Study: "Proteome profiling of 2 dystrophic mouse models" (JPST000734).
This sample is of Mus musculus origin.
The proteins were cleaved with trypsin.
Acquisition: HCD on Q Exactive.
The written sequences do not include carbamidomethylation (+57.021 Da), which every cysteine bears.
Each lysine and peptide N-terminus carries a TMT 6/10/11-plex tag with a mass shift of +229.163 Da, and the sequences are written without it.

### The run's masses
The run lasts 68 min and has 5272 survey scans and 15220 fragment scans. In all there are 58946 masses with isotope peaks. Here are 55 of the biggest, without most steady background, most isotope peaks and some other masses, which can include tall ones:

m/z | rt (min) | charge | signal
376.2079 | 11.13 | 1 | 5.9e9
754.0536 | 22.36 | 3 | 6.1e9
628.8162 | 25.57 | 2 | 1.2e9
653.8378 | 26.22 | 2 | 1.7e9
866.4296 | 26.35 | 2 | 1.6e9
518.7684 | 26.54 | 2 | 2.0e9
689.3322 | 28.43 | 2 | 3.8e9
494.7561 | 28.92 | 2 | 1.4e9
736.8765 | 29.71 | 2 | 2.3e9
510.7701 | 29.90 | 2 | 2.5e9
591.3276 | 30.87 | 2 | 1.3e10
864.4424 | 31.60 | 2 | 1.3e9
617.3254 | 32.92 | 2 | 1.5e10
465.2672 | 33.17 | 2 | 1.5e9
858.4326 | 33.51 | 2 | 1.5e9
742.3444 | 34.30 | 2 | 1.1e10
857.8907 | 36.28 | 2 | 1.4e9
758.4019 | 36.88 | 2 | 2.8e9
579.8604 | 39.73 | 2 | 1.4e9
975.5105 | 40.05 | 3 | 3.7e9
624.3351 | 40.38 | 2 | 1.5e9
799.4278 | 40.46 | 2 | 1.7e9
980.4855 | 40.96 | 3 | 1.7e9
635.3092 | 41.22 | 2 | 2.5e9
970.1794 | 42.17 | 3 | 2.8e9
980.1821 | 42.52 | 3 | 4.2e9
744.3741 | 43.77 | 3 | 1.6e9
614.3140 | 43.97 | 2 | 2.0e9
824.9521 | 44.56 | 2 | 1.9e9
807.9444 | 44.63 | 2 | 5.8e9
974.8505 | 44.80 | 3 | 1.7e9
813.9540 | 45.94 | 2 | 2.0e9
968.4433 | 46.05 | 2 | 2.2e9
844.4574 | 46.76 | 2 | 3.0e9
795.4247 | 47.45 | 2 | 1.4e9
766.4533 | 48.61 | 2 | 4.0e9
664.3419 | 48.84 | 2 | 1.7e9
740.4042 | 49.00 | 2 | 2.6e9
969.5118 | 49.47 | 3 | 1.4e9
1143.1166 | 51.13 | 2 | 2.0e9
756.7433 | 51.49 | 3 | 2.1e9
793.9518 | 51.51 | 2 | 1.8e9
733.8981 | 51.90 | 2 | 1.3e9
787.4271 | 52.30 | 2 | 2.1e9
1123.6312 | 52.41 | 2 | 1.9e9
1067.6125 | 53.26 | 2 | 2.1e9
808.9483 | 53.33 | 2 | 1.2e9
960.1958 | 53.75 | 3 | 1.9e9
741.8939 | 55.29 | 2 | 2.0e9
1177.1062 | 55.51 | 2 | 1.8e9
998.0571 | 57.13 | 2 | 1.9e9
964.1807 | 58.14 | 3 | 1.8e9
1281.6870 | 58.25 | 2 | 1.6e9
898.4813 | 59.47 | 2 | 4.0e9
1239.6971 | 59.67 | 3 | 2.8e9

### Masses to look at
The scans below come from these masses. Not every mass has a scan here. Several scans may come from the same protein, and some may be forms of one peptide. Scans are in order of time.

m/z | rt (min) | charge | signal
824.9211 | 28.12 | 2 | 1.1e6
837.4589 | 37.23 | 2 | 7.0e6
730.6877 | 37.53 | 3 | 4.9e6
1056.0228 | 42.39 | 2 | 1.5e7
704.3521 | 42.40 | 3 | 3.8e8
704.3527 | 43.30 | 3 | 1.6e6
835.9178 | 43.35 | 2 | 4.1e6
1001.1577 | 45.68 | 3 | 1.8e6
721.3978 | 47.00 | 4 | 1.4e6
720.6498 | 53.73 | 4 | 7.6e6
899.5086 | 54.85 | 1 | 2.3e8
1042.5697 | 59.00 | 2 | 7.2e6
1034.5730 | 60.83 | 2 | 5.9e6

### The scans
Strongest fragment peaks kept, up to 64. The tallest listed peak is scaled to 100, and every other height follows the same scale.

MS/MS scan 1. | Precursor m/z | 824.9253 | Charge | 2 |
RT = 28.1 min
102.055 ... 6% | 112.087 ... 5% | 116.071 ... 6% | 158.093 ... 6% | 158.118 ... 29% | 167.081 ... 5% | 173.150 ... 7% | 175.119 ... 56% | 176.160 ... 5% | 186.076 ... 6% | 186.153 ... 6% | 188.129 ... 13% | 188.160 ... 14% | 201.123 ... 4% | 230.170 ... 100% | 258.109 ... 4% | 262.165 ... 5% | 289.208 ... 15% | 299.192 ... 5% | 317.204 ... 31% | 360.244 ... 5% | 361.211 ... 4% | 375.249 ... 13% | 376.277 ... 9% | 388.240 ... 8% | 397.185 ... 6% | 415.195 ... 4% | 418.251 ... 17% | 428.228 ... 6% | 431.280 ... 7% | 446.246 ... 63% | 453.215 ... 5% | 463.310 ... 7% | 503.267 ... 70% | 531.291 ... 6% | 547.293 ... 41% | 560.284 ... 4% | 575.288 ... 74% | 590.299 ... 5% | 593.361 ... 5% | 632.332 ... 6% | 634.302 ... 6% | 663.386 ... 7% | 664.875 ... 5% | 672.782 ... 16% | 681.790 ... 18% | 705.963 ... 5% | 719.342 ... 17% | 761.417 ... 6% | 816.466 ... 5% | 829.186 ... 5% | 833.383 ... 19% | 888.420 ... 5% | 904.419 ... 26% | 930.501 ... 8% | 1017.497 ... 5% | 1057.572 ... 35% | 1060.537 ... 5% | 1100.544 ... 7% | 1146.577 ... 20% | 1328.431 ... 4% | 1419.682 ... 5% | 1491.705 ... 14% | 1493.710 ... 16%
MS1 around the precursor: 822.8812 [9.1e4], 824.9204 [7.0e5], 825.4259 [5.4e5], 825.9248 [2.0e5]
Candidate: SADSENALTVQER
Match confidence: near certain
Fragment matches: {"102.055": "imm. E", "112.087": "imm. R-NH3", "158.093": "y1-NH3", "175.119": "y1", "230.170": "tag ion", "289.208": "a1", "317.204": "b1", "360.244": "a2", "388.240": "b2", "415.195": "y3-NH3", "503.267": "b3", "531.291": "y4", "590.299": "b4", "632.332": "y5", "719.342": "b5", "816.466": "y7", "833.383": "b6", "904.419": "b7", "930.501": "y8", "1017.497": "b8", "1100.544": "b9-H2O", "1146.577": "y10"}

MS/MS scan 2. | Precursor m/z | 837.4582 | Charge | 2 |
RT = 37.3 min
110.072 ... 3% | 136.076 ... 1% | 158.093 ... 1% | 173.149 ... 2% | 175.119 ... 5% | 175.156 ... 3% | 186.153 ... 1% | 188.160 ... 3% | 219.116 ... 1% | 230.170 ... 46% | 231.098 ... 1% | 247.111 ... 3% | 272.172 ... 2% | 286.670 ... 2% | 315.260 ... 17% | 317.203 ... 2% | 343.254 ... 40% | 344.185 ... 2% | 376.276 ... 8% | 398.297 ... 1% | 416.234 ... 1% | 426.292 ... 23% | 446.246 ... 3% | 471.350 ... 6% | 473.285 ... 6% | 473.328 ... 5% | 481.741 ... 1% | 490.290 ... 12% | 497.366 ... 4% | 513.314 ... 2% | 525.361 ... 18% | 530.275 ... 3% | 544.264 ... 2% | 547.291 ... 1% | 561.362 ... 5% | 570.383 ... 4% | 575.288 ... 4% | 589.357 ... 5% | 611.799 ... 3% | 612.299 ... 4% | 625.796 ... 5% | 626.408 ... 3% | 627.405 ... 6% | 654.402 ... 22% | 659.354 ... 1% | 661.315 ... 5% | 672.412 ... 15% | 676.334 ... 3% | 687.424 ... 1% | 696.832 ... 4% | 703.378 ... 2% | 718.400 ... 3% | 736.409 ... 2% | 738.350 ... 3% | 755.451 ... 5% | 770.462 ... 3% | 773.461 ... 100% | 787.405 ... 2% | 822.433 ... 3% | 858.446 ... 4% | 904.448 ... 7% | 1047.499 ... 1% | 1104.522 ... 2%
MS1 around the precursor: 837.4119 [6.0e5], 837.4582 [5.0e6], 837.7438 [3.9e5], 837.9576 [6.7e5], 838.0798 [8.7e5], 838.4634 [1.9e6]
Candidate: SEETLDE(me)GPPK
Match confidence: toss-up
Fragment matches: {"230.170": "tag ion", "317.203": "b1", "376.276": "y1", "446.246": "b2", "473.328": "y2", "547.291": "a3", "570.383": "y3", "575.288": "b3", "627.405": "y4", "676.334": "b4", "770.462": "y5", "904.448": "b6", "1047.499": "b7", "1104.522": "b8"}

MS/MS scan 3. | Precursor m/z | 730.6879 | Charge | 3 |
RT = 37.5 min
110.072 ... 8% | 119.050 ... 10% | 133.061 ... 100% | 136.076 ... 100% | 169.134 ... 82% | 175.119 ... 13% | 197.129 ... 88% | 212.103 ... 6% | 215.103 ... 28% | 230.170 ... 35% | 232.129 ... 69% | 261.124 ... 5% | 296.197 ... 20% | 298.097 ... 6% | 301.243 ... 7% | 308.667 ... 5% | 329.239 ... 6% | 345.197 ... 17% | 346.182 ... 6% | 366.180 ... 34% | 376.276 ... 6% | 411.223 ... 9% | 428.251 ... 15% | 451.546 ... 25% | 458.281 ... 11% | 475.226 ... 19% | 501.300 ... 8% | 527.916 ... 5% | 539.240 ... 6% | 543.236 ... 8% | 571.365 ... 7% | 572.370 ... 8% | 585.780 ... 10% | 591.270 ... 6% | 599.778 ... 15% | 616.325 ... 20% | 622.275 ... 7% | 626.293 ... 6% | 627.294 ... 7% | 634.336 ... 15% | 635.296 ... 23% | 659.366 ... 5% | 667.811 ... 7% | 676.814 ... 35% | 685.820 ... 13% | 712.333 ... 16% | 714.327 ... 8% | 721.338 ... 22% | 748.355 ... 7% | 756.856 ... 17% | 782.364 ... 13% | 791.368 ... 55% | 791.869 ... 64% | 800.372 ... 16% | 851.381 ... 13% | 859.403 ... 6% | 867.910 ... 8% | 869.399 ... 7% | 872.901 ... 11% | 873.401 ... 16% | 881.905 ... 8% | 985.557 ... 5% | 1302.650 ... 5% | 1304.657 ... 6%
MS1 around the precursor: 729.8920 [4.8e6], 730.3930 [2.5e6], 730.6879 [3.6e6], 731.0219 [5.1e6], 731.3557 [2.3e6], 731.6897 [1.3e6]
Candidate: DRDN(deam)HCGLATAASYPVVN
Match confidence: near certain
Fragment matches: {"110.072": "imm. H", "133.061": "y1", "136.076": "imm. Y", "169.134": "PV-CO internal", "197.129": "PV internal", "215.103": "y2-NH3", "230.170": "tag ion", "232.129": "y2", "261.124": "YP internal", "296.197": "PVV internal", "298.097": "HC internal", "308.667": "b3^2+", "345.197": "b1", "366.180": "b4^2+", "411.223": "y4-NH3", "428.251": "y4", "501.300": "b2", "543.236": "b7^2+", "591.270": "b8-NH3^2+", "599.778": "b8^2+", "616.325": "b3", "626.293": "b9-H2O^2+", "635.296": "b9^2+", "676.814": "b10-H2O^2+", "685.820": "b10^2+", "712.333": "b11-H2O^2+", "714.327": "b4-NH3", "721.338": "b11^2+", "756.856": "b12^2+", "791.368": "b13-H2O^2+", "791.869": "b13-H2O^2+ 13C", "800.372": "b13^2+", "851.381": "b5-NH3", "872.901": "b14-H2O^2+", "873.401": "b14-H2O^2+ 13C", "881.905": "b14^2+"}

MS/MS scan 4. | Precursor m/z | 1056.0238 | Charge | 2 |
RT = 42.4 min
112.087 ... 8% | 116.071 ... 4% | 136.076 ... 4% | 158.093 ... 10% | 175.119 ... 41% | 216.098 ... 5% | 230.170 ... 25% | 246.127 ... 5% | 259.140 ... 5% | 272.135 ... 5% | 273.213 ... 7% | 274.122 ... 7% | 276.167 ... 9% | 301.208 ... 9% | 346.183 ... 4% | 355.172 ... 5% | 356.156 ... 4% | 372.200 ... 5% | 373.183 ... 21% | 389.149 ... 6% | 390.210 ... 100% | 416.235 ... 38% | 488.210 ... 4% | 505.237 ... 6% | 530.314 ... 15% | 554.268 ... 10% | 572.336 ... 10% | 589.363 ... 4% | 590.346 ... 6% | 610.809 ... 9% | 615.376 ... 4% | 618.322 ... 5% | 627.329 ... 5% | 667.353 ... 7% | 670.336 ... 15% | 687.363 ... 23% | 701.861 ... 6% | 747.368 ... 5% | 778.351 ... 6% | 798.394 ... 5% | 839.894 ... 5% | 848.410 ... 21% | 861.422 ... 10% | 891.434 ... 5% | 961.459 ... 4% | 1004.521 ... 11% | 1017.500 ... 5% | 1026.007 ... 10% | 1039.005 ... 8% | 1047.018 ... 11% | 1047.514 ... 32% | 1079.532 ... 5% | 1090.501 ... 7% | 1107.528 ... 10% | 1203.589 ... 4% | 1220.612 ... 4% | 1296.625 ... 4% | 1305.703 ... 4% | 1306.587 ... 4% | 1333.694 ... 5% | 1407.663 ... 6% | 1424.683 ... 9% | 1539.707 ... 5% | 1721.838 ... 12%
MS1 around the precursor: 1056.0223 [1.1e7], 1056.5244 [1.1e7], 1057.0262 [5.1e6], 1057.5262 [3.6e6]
Candidate: ADRDQYELLCLDNTR
Match confidence: near certain
Fragment matches: {"112.087": "imm. R-NH3", "136.076": "imm. Y", "158.093": "y1-NH3", "175.119": "y1", "216.098": "NT internal", "230.170": "tag ion", "246.127": "LC-CO internal", "259.140": "y2-NH3", "272.135": "DR internal", "273.213": "a1", "274.122": "LC internal", "276.167": "y2", "301.208": "b1", "372.200": "y3-H2O", "373.183": "y3-NH3", "389.149": "CLD internal", "390.210": "y3", "416.235": "b2", "488.210": "y4-NH3", "505.237": "y4", "554.268": "b7^2+", "572.336": "b3", "610.809": "b8^2+", "618.322": "y5", "667.353": "b9^2+", "670.336": "b4-NH3", "687.363": "b4", "747.368": "b10^2+", "778.351": "y6", "798.394": "b5-NH3", "839.894": "y13-NH3^2+", "848.410": "y13^2+", "861.422": "b12^2+", "891.434": "y7", "961.459": "b6-NH3", "1004.521": "y8", "1047.018": "p-H2O^2+", "1047.514": "p-NH3^2+", "1079.532": "a7", "1090.501": "b7-NH3", "1107.528": "b7", "1203.589": "b8-NH3", "1220.612": "b8", "1296.625": "y10", "1305.703": "a9", "1333.694": "b9", "1407.663": "y11-NH3", "1424.683": "y11", "1539.707": "y12", "1721.838": "b12"}

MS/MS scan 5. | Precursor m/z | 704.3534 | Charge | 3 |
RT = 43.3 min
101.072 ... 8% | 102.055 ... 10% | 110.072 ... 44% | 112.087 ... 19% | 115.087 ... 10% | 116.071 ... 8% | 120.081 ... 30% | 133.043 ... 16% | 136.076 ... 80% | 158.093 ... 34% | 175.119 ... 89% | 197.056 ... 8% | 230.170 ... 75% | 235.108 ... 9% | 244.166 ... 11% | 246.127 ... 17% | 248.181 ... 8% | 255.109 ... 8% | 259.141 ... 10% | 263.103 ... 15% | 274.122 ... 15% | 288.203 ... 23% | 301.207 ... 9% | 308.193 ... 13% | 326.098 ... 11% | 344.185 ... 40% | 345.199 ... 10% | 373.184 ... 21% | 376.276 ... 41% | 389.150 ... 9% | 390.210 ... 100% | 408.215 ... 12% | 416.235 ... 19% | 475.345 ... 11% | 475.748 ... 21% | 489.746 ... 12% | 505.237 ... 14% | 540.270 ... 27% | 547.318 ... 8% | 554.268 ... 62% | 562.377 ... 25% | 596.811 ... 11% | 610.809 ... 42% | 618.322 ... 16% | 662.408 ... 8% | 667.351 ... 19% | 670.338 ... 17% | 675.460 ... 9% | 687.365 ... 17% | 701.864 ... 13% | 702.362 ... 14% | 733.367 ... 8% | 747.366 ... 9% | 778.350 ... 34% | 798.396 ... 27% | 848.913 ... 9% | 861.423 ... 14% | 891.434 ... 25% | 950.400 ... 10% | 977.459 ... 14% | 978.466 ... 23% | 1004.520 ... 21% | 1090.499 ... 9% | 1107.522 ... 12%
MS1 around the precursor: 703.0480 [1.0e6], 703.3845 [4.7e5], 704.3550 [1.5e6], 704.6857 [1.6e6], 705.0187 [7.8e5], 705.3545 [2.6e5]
The same neutral mass as scan 4, in a different charge state. Recurring here: that scan's b12^2+, y1, y3, y4, y5, y6, y7 and y8.
Candidate: ADRDQYELLCLDNTR
Match confidence: near certain
Fragment matches: {"101.072": "imm. Q", "102.055": "imm. E", "112.087": "imm. R-NH3", "133.043": "imm. C(cam)", "136.076": "imm. Y", "158.093": "y1-NH3", "175.119": "y1", "230.170": "tag ion", "246.127": "LC-CO internal", "259.141": "y2-NH3", "274.122": "LC internal", "301.207": "b1", "344.185": "b4^2+", "373.184": "y3-NH3", "389.150": "CLD internal", "390.210": "y3", "408.215": "b5^2+", "416.235": "b2", "489.746": "b6^2+", "505.237": "y4", "554.268": "b7^2+", "610.809": "b8^2+", "618.322": "y5", "667.351": "b9^2+", "670.338": "b4-NH3", "687.365": "b4", "747.366": "b10^2+", "778.350": "y6", "798.396": "b5-NH3", "861.423": "b12^2+", "891.434": "y7", "1004.520": "y8", "1090.499": "b7-NH3", "1107.522": "b7"}

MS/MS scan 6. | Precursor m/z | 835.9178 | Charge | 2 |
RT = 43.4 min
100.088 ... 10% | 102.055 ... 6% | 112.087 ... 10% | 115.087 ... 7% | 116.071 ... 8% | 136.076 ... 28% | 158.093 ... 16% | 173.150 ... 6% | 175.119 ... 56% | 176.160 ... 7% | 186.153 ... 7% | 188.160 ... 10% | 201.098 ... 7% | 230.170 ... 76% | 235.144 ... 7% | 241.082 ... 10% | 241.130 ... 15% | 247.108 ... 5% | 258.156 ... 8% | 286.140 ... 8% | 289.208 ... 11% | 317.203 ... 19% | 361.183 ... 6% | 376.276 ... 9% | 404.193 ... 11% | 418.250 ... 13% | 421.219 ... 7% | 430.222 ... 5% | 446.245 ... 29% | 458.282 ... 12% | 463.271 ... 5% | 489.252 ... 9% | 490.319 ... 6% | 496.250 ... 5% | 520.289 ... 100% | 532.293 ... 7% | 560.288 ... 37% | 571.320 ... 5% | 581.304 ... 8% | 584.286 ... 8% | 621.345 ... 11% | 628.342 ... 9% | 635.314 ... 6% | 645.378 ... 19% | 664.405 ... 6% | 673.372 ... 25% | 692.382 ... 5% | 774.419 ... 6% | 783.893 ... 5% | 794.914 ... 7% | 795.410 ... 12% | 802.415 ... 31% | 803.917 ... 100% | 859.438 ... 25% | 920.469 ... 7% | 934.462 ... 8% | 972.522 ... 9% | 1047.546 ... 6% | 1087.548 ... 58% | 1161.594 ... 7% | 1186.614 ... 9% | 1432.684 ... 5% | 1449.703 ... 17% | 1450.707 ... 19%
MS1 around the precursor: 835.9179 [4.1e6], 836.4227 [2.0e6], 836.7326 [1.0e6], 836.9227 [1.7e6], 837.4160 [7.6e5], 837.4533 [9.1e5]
Candidate: SENLEGLDVYM(ox)R
Match confidence: near certain
Fragment matches: {"102.055": "imm. E", "112.087": "imm. R-NH3", "136.076": "imm. Y", "158.093": "y1-NH3", "175.119": "y1", "230.170": "tag ion", "258.156": "y2-CH4SO", "286.140": "GLD internal", "289.208": "a1", "317.203": "b1", "418.250": "a2", "421.219": "y3-CH4SO", "446.245": "b2", "520.289": "y4-CH4SO", "532.293": "a3", "560.288": "b3", "584.286": "y4", "635.314": "y5-CH4SO", "645.378": "a4", "673.372": "b4", "774.419": "a5", "802.415": "b5", "803.917": "p-CH4SO^2+", "859.438": "b6", "934.462": "y8-CH4SO", "972.522": "b7", "1047.546": "y9-CH4SO", "1087.548": "b8", "1161.594": "y10-CH4SO", "1186.614": "b9"}

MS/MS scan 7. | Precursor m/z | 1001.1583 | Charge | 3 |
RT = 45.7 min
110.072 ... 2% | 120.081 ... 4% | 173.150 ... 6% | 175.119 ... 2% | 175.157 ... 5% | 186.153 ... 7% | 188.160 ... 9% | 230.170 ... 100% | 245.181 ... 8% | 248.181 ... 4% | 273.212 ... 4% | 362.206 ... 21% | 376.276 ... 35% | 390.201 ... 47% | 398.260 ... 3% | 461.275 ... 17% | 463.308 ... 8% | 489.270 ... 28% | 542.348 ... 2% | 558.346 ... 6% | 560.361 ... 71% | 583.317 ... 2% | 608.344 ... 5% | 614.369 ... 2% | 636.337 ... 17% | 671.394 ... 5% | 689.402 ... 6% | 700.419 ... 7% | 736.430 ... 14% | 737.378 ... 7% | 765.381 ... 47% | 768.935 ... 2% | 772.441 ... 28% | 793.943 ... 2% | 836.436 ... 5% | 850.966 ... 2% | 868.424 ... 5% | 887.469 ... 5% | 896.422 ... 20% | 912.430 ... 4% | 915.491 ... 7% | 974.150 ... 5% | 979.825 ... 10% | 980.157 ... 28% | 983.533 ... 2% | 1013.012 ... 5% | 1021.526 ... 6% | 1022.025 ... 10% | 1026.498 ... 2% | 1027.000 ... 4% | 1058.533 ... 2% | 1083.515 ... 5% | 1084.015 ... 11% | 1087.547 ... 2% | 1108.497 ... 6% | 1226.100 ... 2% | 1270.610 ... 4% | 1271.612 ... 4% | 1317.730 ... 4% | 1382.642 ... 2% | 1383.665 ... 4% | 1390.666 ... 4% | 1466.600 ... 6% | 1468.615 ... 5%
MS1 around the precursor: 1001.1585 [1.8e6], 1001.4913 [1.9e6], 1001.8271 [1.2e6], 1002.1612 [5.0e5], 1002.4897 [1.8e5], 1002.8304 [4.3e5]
Candidate: CVFEMPN(deam)ENDKLNDM(ox)EPSK
Match confidence: very likely
Next best: CVFEMPNEN(deam)DKLNDM(ox)EPSK - long shot
Fragment matches under the best match: {"120.081": "imm. F", "230.170": "tag ion", "362.206": "a1", "376.276": "y1", "390.201": "b1", "461.275": "a2", "463.308": "y2", "489.270": "b2", "542.348": "y3-H2O", "560.361": "y3", "608.344": "a3", "636.337": "b3", "671.394": "y4-H2O", "689.402": "y4", "700.419": "NDKL internal", "765.381": "b4", "772.441": "y5-CH4SO", "836.436": "y5", "868.424": "a5", "887.469": "y6-CH4SO", "896.422": "b5", "979.825": "p-CH4SO^3+", "980.157": "p-CH4SO^3+ 13C", "1083.515": "b14^2+", "1084.015": "b14^2+ 13C", "1108.497": "b7", "1466.600": "b10"}

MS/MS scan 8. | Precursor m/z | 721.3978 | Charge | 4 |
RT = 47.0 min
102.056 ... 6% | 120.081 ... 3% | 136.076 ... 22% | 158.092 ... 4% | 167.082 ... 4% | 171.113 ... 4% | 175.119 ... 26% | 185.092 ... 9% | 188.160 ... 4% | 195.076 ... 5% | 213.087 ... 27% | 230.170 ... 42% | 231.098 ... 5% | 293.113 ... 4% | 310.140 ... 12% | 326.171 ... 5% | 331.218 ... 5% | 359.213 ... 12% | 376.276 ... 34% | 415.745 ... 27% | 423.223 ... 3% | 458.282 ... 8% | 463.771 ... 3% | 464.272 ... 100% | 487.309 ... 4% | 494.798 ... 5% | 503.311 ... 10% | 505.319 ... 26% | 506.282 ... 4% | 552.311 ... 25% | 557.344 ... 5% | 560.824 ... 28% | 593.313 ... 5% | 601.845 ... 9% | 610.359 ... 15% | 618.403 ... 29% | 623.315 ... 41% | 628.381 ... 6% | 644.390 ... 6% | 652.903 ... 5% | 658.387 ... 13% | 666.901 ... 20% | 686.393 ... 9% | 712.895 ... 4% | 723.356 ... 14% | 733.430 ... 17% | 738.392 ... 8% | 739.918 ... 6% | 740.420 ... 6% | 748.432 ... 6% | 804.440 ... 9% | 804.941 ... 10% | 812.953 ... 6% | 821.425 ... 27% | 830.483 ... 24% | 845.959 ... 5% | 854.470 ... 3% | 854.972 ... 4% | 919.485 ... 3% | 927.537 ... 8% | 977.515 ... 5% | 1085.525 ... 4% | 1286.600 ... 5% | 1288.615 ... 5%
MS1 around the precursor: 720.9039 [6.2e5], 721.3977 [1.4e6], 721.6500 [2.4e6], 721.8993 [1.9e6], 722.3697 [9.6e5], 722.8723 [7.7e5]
Candidate: W(kyn)LKDDVLYETETPPDLEK
Match confidence: very likely
Fragment matches: {"102.056": "imm. E", "136.076": "imm. Y", "185.092": "PD-CO internal", "213.087": "PD internal", "230.170": "tag ion", "231.098": "ET internal", "293.113": "YE internal", "310.140": "PPD internal", "326.171": "PDL internal", "376.276": "y1", "415.745": "y5^2+", "423.223": "PPDL internal", "464.272": "y6^2+", "487.309": "y2-H2O", "494.798": "b4-NH3^2+", "503.311": "b4^2+", "505.319": "y2", "506.282": "y7-NH3^2+", "552.311": "b5-NH3^2+", "560.824": "b5^2+", "601.845": "b6-NH3^2+", "610.359": "b6^2+", "618.403": "y3", "658.387": "b7-NH3^2+", "666.901": "b7^2+", "733.430": "y4", "739.918": "b8-NH3^2+", "740.420": "b8-NH3^2+ 13C", "748.432": "b8^2+", "804.440": "b9-NH3^2+", "804.941": "b9-NH3^2+ 13C", "812.953": "b9^2+", "830.483": "y5", "854.470": "b10-H2O^2+", "854.972": "b10-NH3^2+", "919.485": "b11-NH3^2+", "927.537": "y6"}

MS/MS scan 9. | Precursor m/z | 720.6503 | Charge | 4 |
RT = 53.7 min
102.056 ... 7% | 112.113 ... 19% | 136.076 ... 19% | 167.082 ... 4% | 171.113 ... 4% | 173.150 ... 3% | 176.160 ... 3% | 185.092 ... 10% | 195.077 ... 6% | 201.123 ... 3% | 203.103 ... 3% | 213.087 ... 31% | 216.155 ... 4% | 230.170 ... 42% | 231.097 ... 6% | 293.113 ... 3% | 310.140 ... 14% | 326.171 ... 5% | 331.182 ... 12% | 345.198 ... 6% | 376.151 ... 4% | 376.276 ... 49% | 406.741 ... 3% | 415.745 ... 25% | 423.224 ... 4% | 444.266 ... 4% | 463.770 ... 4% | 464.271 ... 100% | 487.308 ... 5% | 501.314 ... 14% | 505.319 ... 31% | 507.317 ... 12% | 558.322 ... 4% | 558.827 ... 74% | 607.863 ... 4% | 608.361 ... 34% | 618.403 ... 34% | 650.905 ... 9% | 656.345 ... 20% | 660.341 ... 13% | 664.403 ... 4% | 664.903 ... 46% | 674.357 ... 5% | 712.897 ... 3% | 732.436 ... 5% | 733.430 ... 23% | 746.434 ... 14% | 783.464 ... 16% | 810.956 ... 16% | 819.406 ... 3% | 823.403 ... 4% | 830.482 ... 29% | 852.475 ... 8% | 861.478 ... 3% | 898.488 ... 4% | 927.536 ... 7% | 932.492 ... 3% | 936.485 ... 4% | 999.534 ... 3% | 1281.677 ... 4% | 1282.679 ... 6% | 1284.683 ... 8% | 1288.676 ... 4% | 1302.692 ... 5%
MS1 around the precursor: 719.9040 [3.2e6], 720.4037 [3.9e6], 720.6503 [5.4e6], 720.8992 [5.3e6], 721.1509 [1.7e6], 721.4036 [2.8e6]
Candidate: WLKDDVLYETETPPDLEK via the M+1 peak
Match confidence: near certain
Fragment matches: {"102.056": "imm. E", "136.076": "imm. Y", "185.092": "PD-CO internal", "203.103": "ET-CO internal", "213.087": "PD internal", "230.170": "tag ion", "231.097": "ET internal", "293.113": "YE internal", "310.140": "PPD internal", "326.171": "PDL internal", "376.276": "y1", "406.741": "y5-H2O^2+", "415.745": "y5^2+", "423.224": "PPDL internal", "464.271": "y6^2+", "487.308": "y2-H2O", "501.314": "b4^2+", "505.319": "y2", "558.827": "b5^2+", "608.361": "b6^2+", "618.403": "y3", "664.903": "b7^2+", "733.430": "y4", "746.434": "b8^2+", "810.956": "b9^2+", "830.482": "y5", "852.475": "b10-H2O^2+", "861.478": "b10^2+", "927.536": "y6"}

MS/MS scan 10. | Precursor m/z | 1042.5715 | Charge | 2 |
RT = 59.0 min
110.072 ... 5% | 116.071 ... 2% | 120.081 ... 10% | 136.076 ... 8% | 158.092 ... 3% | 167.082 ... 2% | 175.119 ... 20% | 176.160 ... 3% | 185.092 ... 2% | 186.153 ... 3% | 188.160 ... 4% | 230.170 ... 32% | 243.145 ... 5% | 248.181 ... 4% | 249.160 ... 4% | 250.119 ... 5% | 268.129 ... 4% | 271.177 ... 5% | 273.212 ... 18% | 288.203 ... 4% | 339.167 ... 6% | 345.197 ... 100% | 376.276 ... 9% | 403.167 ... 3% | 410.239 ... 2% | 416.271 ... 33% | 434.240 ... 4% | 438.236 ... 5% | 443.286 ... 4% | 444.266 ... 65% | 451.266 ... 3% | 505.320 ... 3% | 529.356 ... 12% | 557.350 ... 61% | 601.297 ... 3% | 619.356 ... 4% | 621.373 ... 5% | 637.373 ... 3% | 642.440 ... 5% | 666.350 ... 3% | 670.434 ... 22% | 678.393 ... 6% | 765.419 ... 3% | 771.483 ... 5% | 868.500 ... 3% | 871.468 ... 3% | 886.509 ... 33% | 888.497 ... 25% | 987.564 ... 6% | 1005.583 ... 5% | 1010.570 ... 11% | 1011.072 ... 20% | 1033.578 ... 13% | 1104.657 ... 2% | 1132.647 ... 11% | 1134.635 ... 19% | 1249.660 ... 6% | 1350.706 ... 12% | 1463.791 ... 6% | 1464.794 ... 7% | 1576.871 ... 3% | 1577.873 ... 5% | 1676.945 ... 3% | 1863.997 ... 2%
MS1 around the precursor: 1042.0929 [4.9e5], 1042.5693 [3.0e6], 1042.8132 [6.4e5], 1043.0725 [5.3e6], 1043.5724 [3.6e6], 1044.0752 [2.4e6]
Candidate: DVLLTDFVPSM(ox)AVYIR
Match confidence: near certain
Fragment matches: {"120.081": "imm. F", "136.076": "imm. Y", "158.092": "y1-NH3", "167.082": "PS-H2O internal", "175.119": "y1", "185.092": "PS internal", "230.170": "tag ion", "271.177": "y2-NH3", "288.203": "y2", "345.197": "b1", "403.167": "PSM(ox)A internal", "416.271": "a2", "434.240": "y3-NH3", "444.266": "b2", "451.266": "y3", "529.356": "a3", "557.350": "b3", "621.373": "y5", "642.440": "a4", "670.434": "b4", "771.483": "b5", "868.500": "b6-H2O", "886.509": "b6", "888.497": "y8-CH4SO", "987.564": "y9-CH4SO", "1005.583": "a7", "1010.570": "p-CH4SO^2+", "1011.072": "p-CH4SO^2+ 13C", "1033.578": "b7", "1104.657": "a8", "1132.647": "b8", "1134.635": "y10-CH4SO", "1249.660": "y11-CH4SO", "1350.706": "y12-CH4SO", "1463.791": "y13-CH4SO", "1464.794": "y13-CH4SO 13C", "1576.871": "y14-CH4SO", "1577.873": "y14-CH4SO 13C"}

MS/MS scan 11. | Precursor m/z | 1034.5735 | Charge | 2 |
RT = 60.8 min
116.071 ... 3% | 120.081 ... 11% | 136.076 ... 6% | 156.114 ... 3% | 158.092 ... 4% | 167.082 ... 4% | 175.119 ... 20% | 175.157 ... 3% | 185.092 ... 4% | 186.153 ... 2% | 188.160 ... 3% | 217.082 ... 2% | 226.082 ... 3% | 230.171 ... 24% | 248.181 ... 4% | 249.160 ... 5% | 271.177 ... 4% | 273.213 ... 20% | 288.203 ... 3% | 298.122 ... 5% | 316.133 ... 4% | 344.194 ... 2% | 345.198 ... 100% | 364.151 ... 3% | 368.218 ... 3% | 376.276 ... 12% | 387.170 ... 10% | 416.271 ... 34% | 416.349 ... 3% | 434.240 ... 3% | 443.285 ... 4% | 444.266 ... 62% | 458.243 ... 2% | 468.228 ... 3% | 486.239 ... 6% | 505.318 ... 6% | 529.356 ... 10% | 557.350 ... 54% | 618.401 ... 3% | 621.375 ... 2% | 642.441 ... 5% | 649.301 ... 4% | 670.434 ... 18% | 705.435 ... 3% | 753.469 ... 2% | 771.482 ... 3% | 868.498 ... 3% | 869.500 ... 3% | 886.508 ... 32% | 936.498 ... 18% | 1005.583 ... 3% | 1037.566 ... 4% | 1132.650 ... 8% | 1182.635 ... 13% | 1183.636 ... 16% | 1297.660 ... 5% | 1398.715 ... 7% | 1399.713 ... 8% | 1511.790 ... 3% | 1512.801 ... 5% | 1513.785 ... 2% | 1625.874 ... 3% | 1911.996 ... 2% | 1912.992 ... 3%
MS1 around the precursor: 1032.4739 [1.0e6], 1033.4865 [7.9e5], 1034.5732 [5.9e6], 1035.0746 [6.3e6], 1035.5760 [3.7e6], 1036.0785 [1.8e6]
Relative to scan 10, this peptide measures about 16.00 Da lighter. Recurring here: scan 10's b3, b4, b5, b6, b8, y1, y2 and y5.
Candidate: DVLLTDFVPSMAVYIR
Match confidence: near certain
Fragment matches: {"120.081": "imm. F", "136.076": "imm. Y", "158.092": "y1-NH3", "167.082": "PS-H2O internal", "175.119": "y1", "185.092": "PS internal", "217.082": "TD internal", "230.171": "tag ion", "271.177": "y2-NH3", "288.203": "y2", "298.122": "PSM-H2O internal", "316.133": "PSM internal", "344.194": "FVP internal", "345.198": "b1", "364.151": "TDF internal", "387.170": "PSMA internal", "416.271": "a2", "434.240": "y3-NH3", "444.266": "b2", "486.239": "PSMAV internal", "529.356": "a3", "557.350": "b3", "621.375": "y5", "642.441": "a4", "649.301": "PSMAVY internal", "670.434": "b4", "753.469": "b5-H2O", "771.482": "b5", "868.498": "b6-H2O", "869.500": "b6-H2O 13C", "886.508": "b6", "936.498": "y8", "1132.650": "b8", "1182.635": "y10", "1183.636": "y10 13C", "1297.660": "y11", "1398.715": "y12", "1399.713": "y12 13C", "1511.790": "y13", "1512.801": "y13 13C"}

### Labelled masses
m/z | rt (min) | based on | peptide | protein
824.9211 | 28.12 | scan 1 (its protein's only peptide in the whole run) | SADSENALTVQER | Map3k3 (rests on one peptide)
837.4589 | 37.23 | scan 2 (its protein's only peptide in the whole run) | SEETLDE(me)GPPK (only a guess) | Fkbp3, if the peptide is right (rests on one peptide)
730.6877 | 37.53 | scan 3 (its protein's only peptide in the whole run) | DRDN(deam)HCGLATAASYPVVN | Ctsl (rests on one peptide)
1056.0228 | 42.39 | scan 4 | ADRDQYELLCLDNTR | Tf
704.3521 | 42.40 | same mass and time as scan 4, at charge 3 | ADRDQYELLCLDNTR | Tf
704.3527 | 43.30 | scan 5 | ADRDQYELLCLDNTR | Tf
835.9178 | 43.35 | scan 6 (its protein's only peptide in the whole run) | SENLEGLDVYM(ox)R | Saal1 (rests on one peptide)
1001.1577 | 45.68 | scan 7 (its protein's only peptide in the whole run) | CVFEMPN(deam)ENDKLNDM(ox)EPSK (site uncertain) | Vapa (rests on one peptide)
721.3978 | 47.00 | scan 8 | W(kyn)LKDDVLYETETPPDLEK | Myom2
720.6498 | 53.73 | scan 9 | WLKDDVLYETETPPDLEK via the M+1 peak | Myom2
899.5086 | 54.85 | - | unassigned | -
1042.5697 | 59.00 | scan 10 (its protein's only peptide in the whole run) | DVLLTDFVPSM(ox)AVYIR | Dhrs7b (rests on one peptide)
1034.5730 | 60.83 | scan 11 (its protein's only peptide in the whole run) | DVLLTDFVPSMAVYIR | Dhrs7b (rests on one peptide)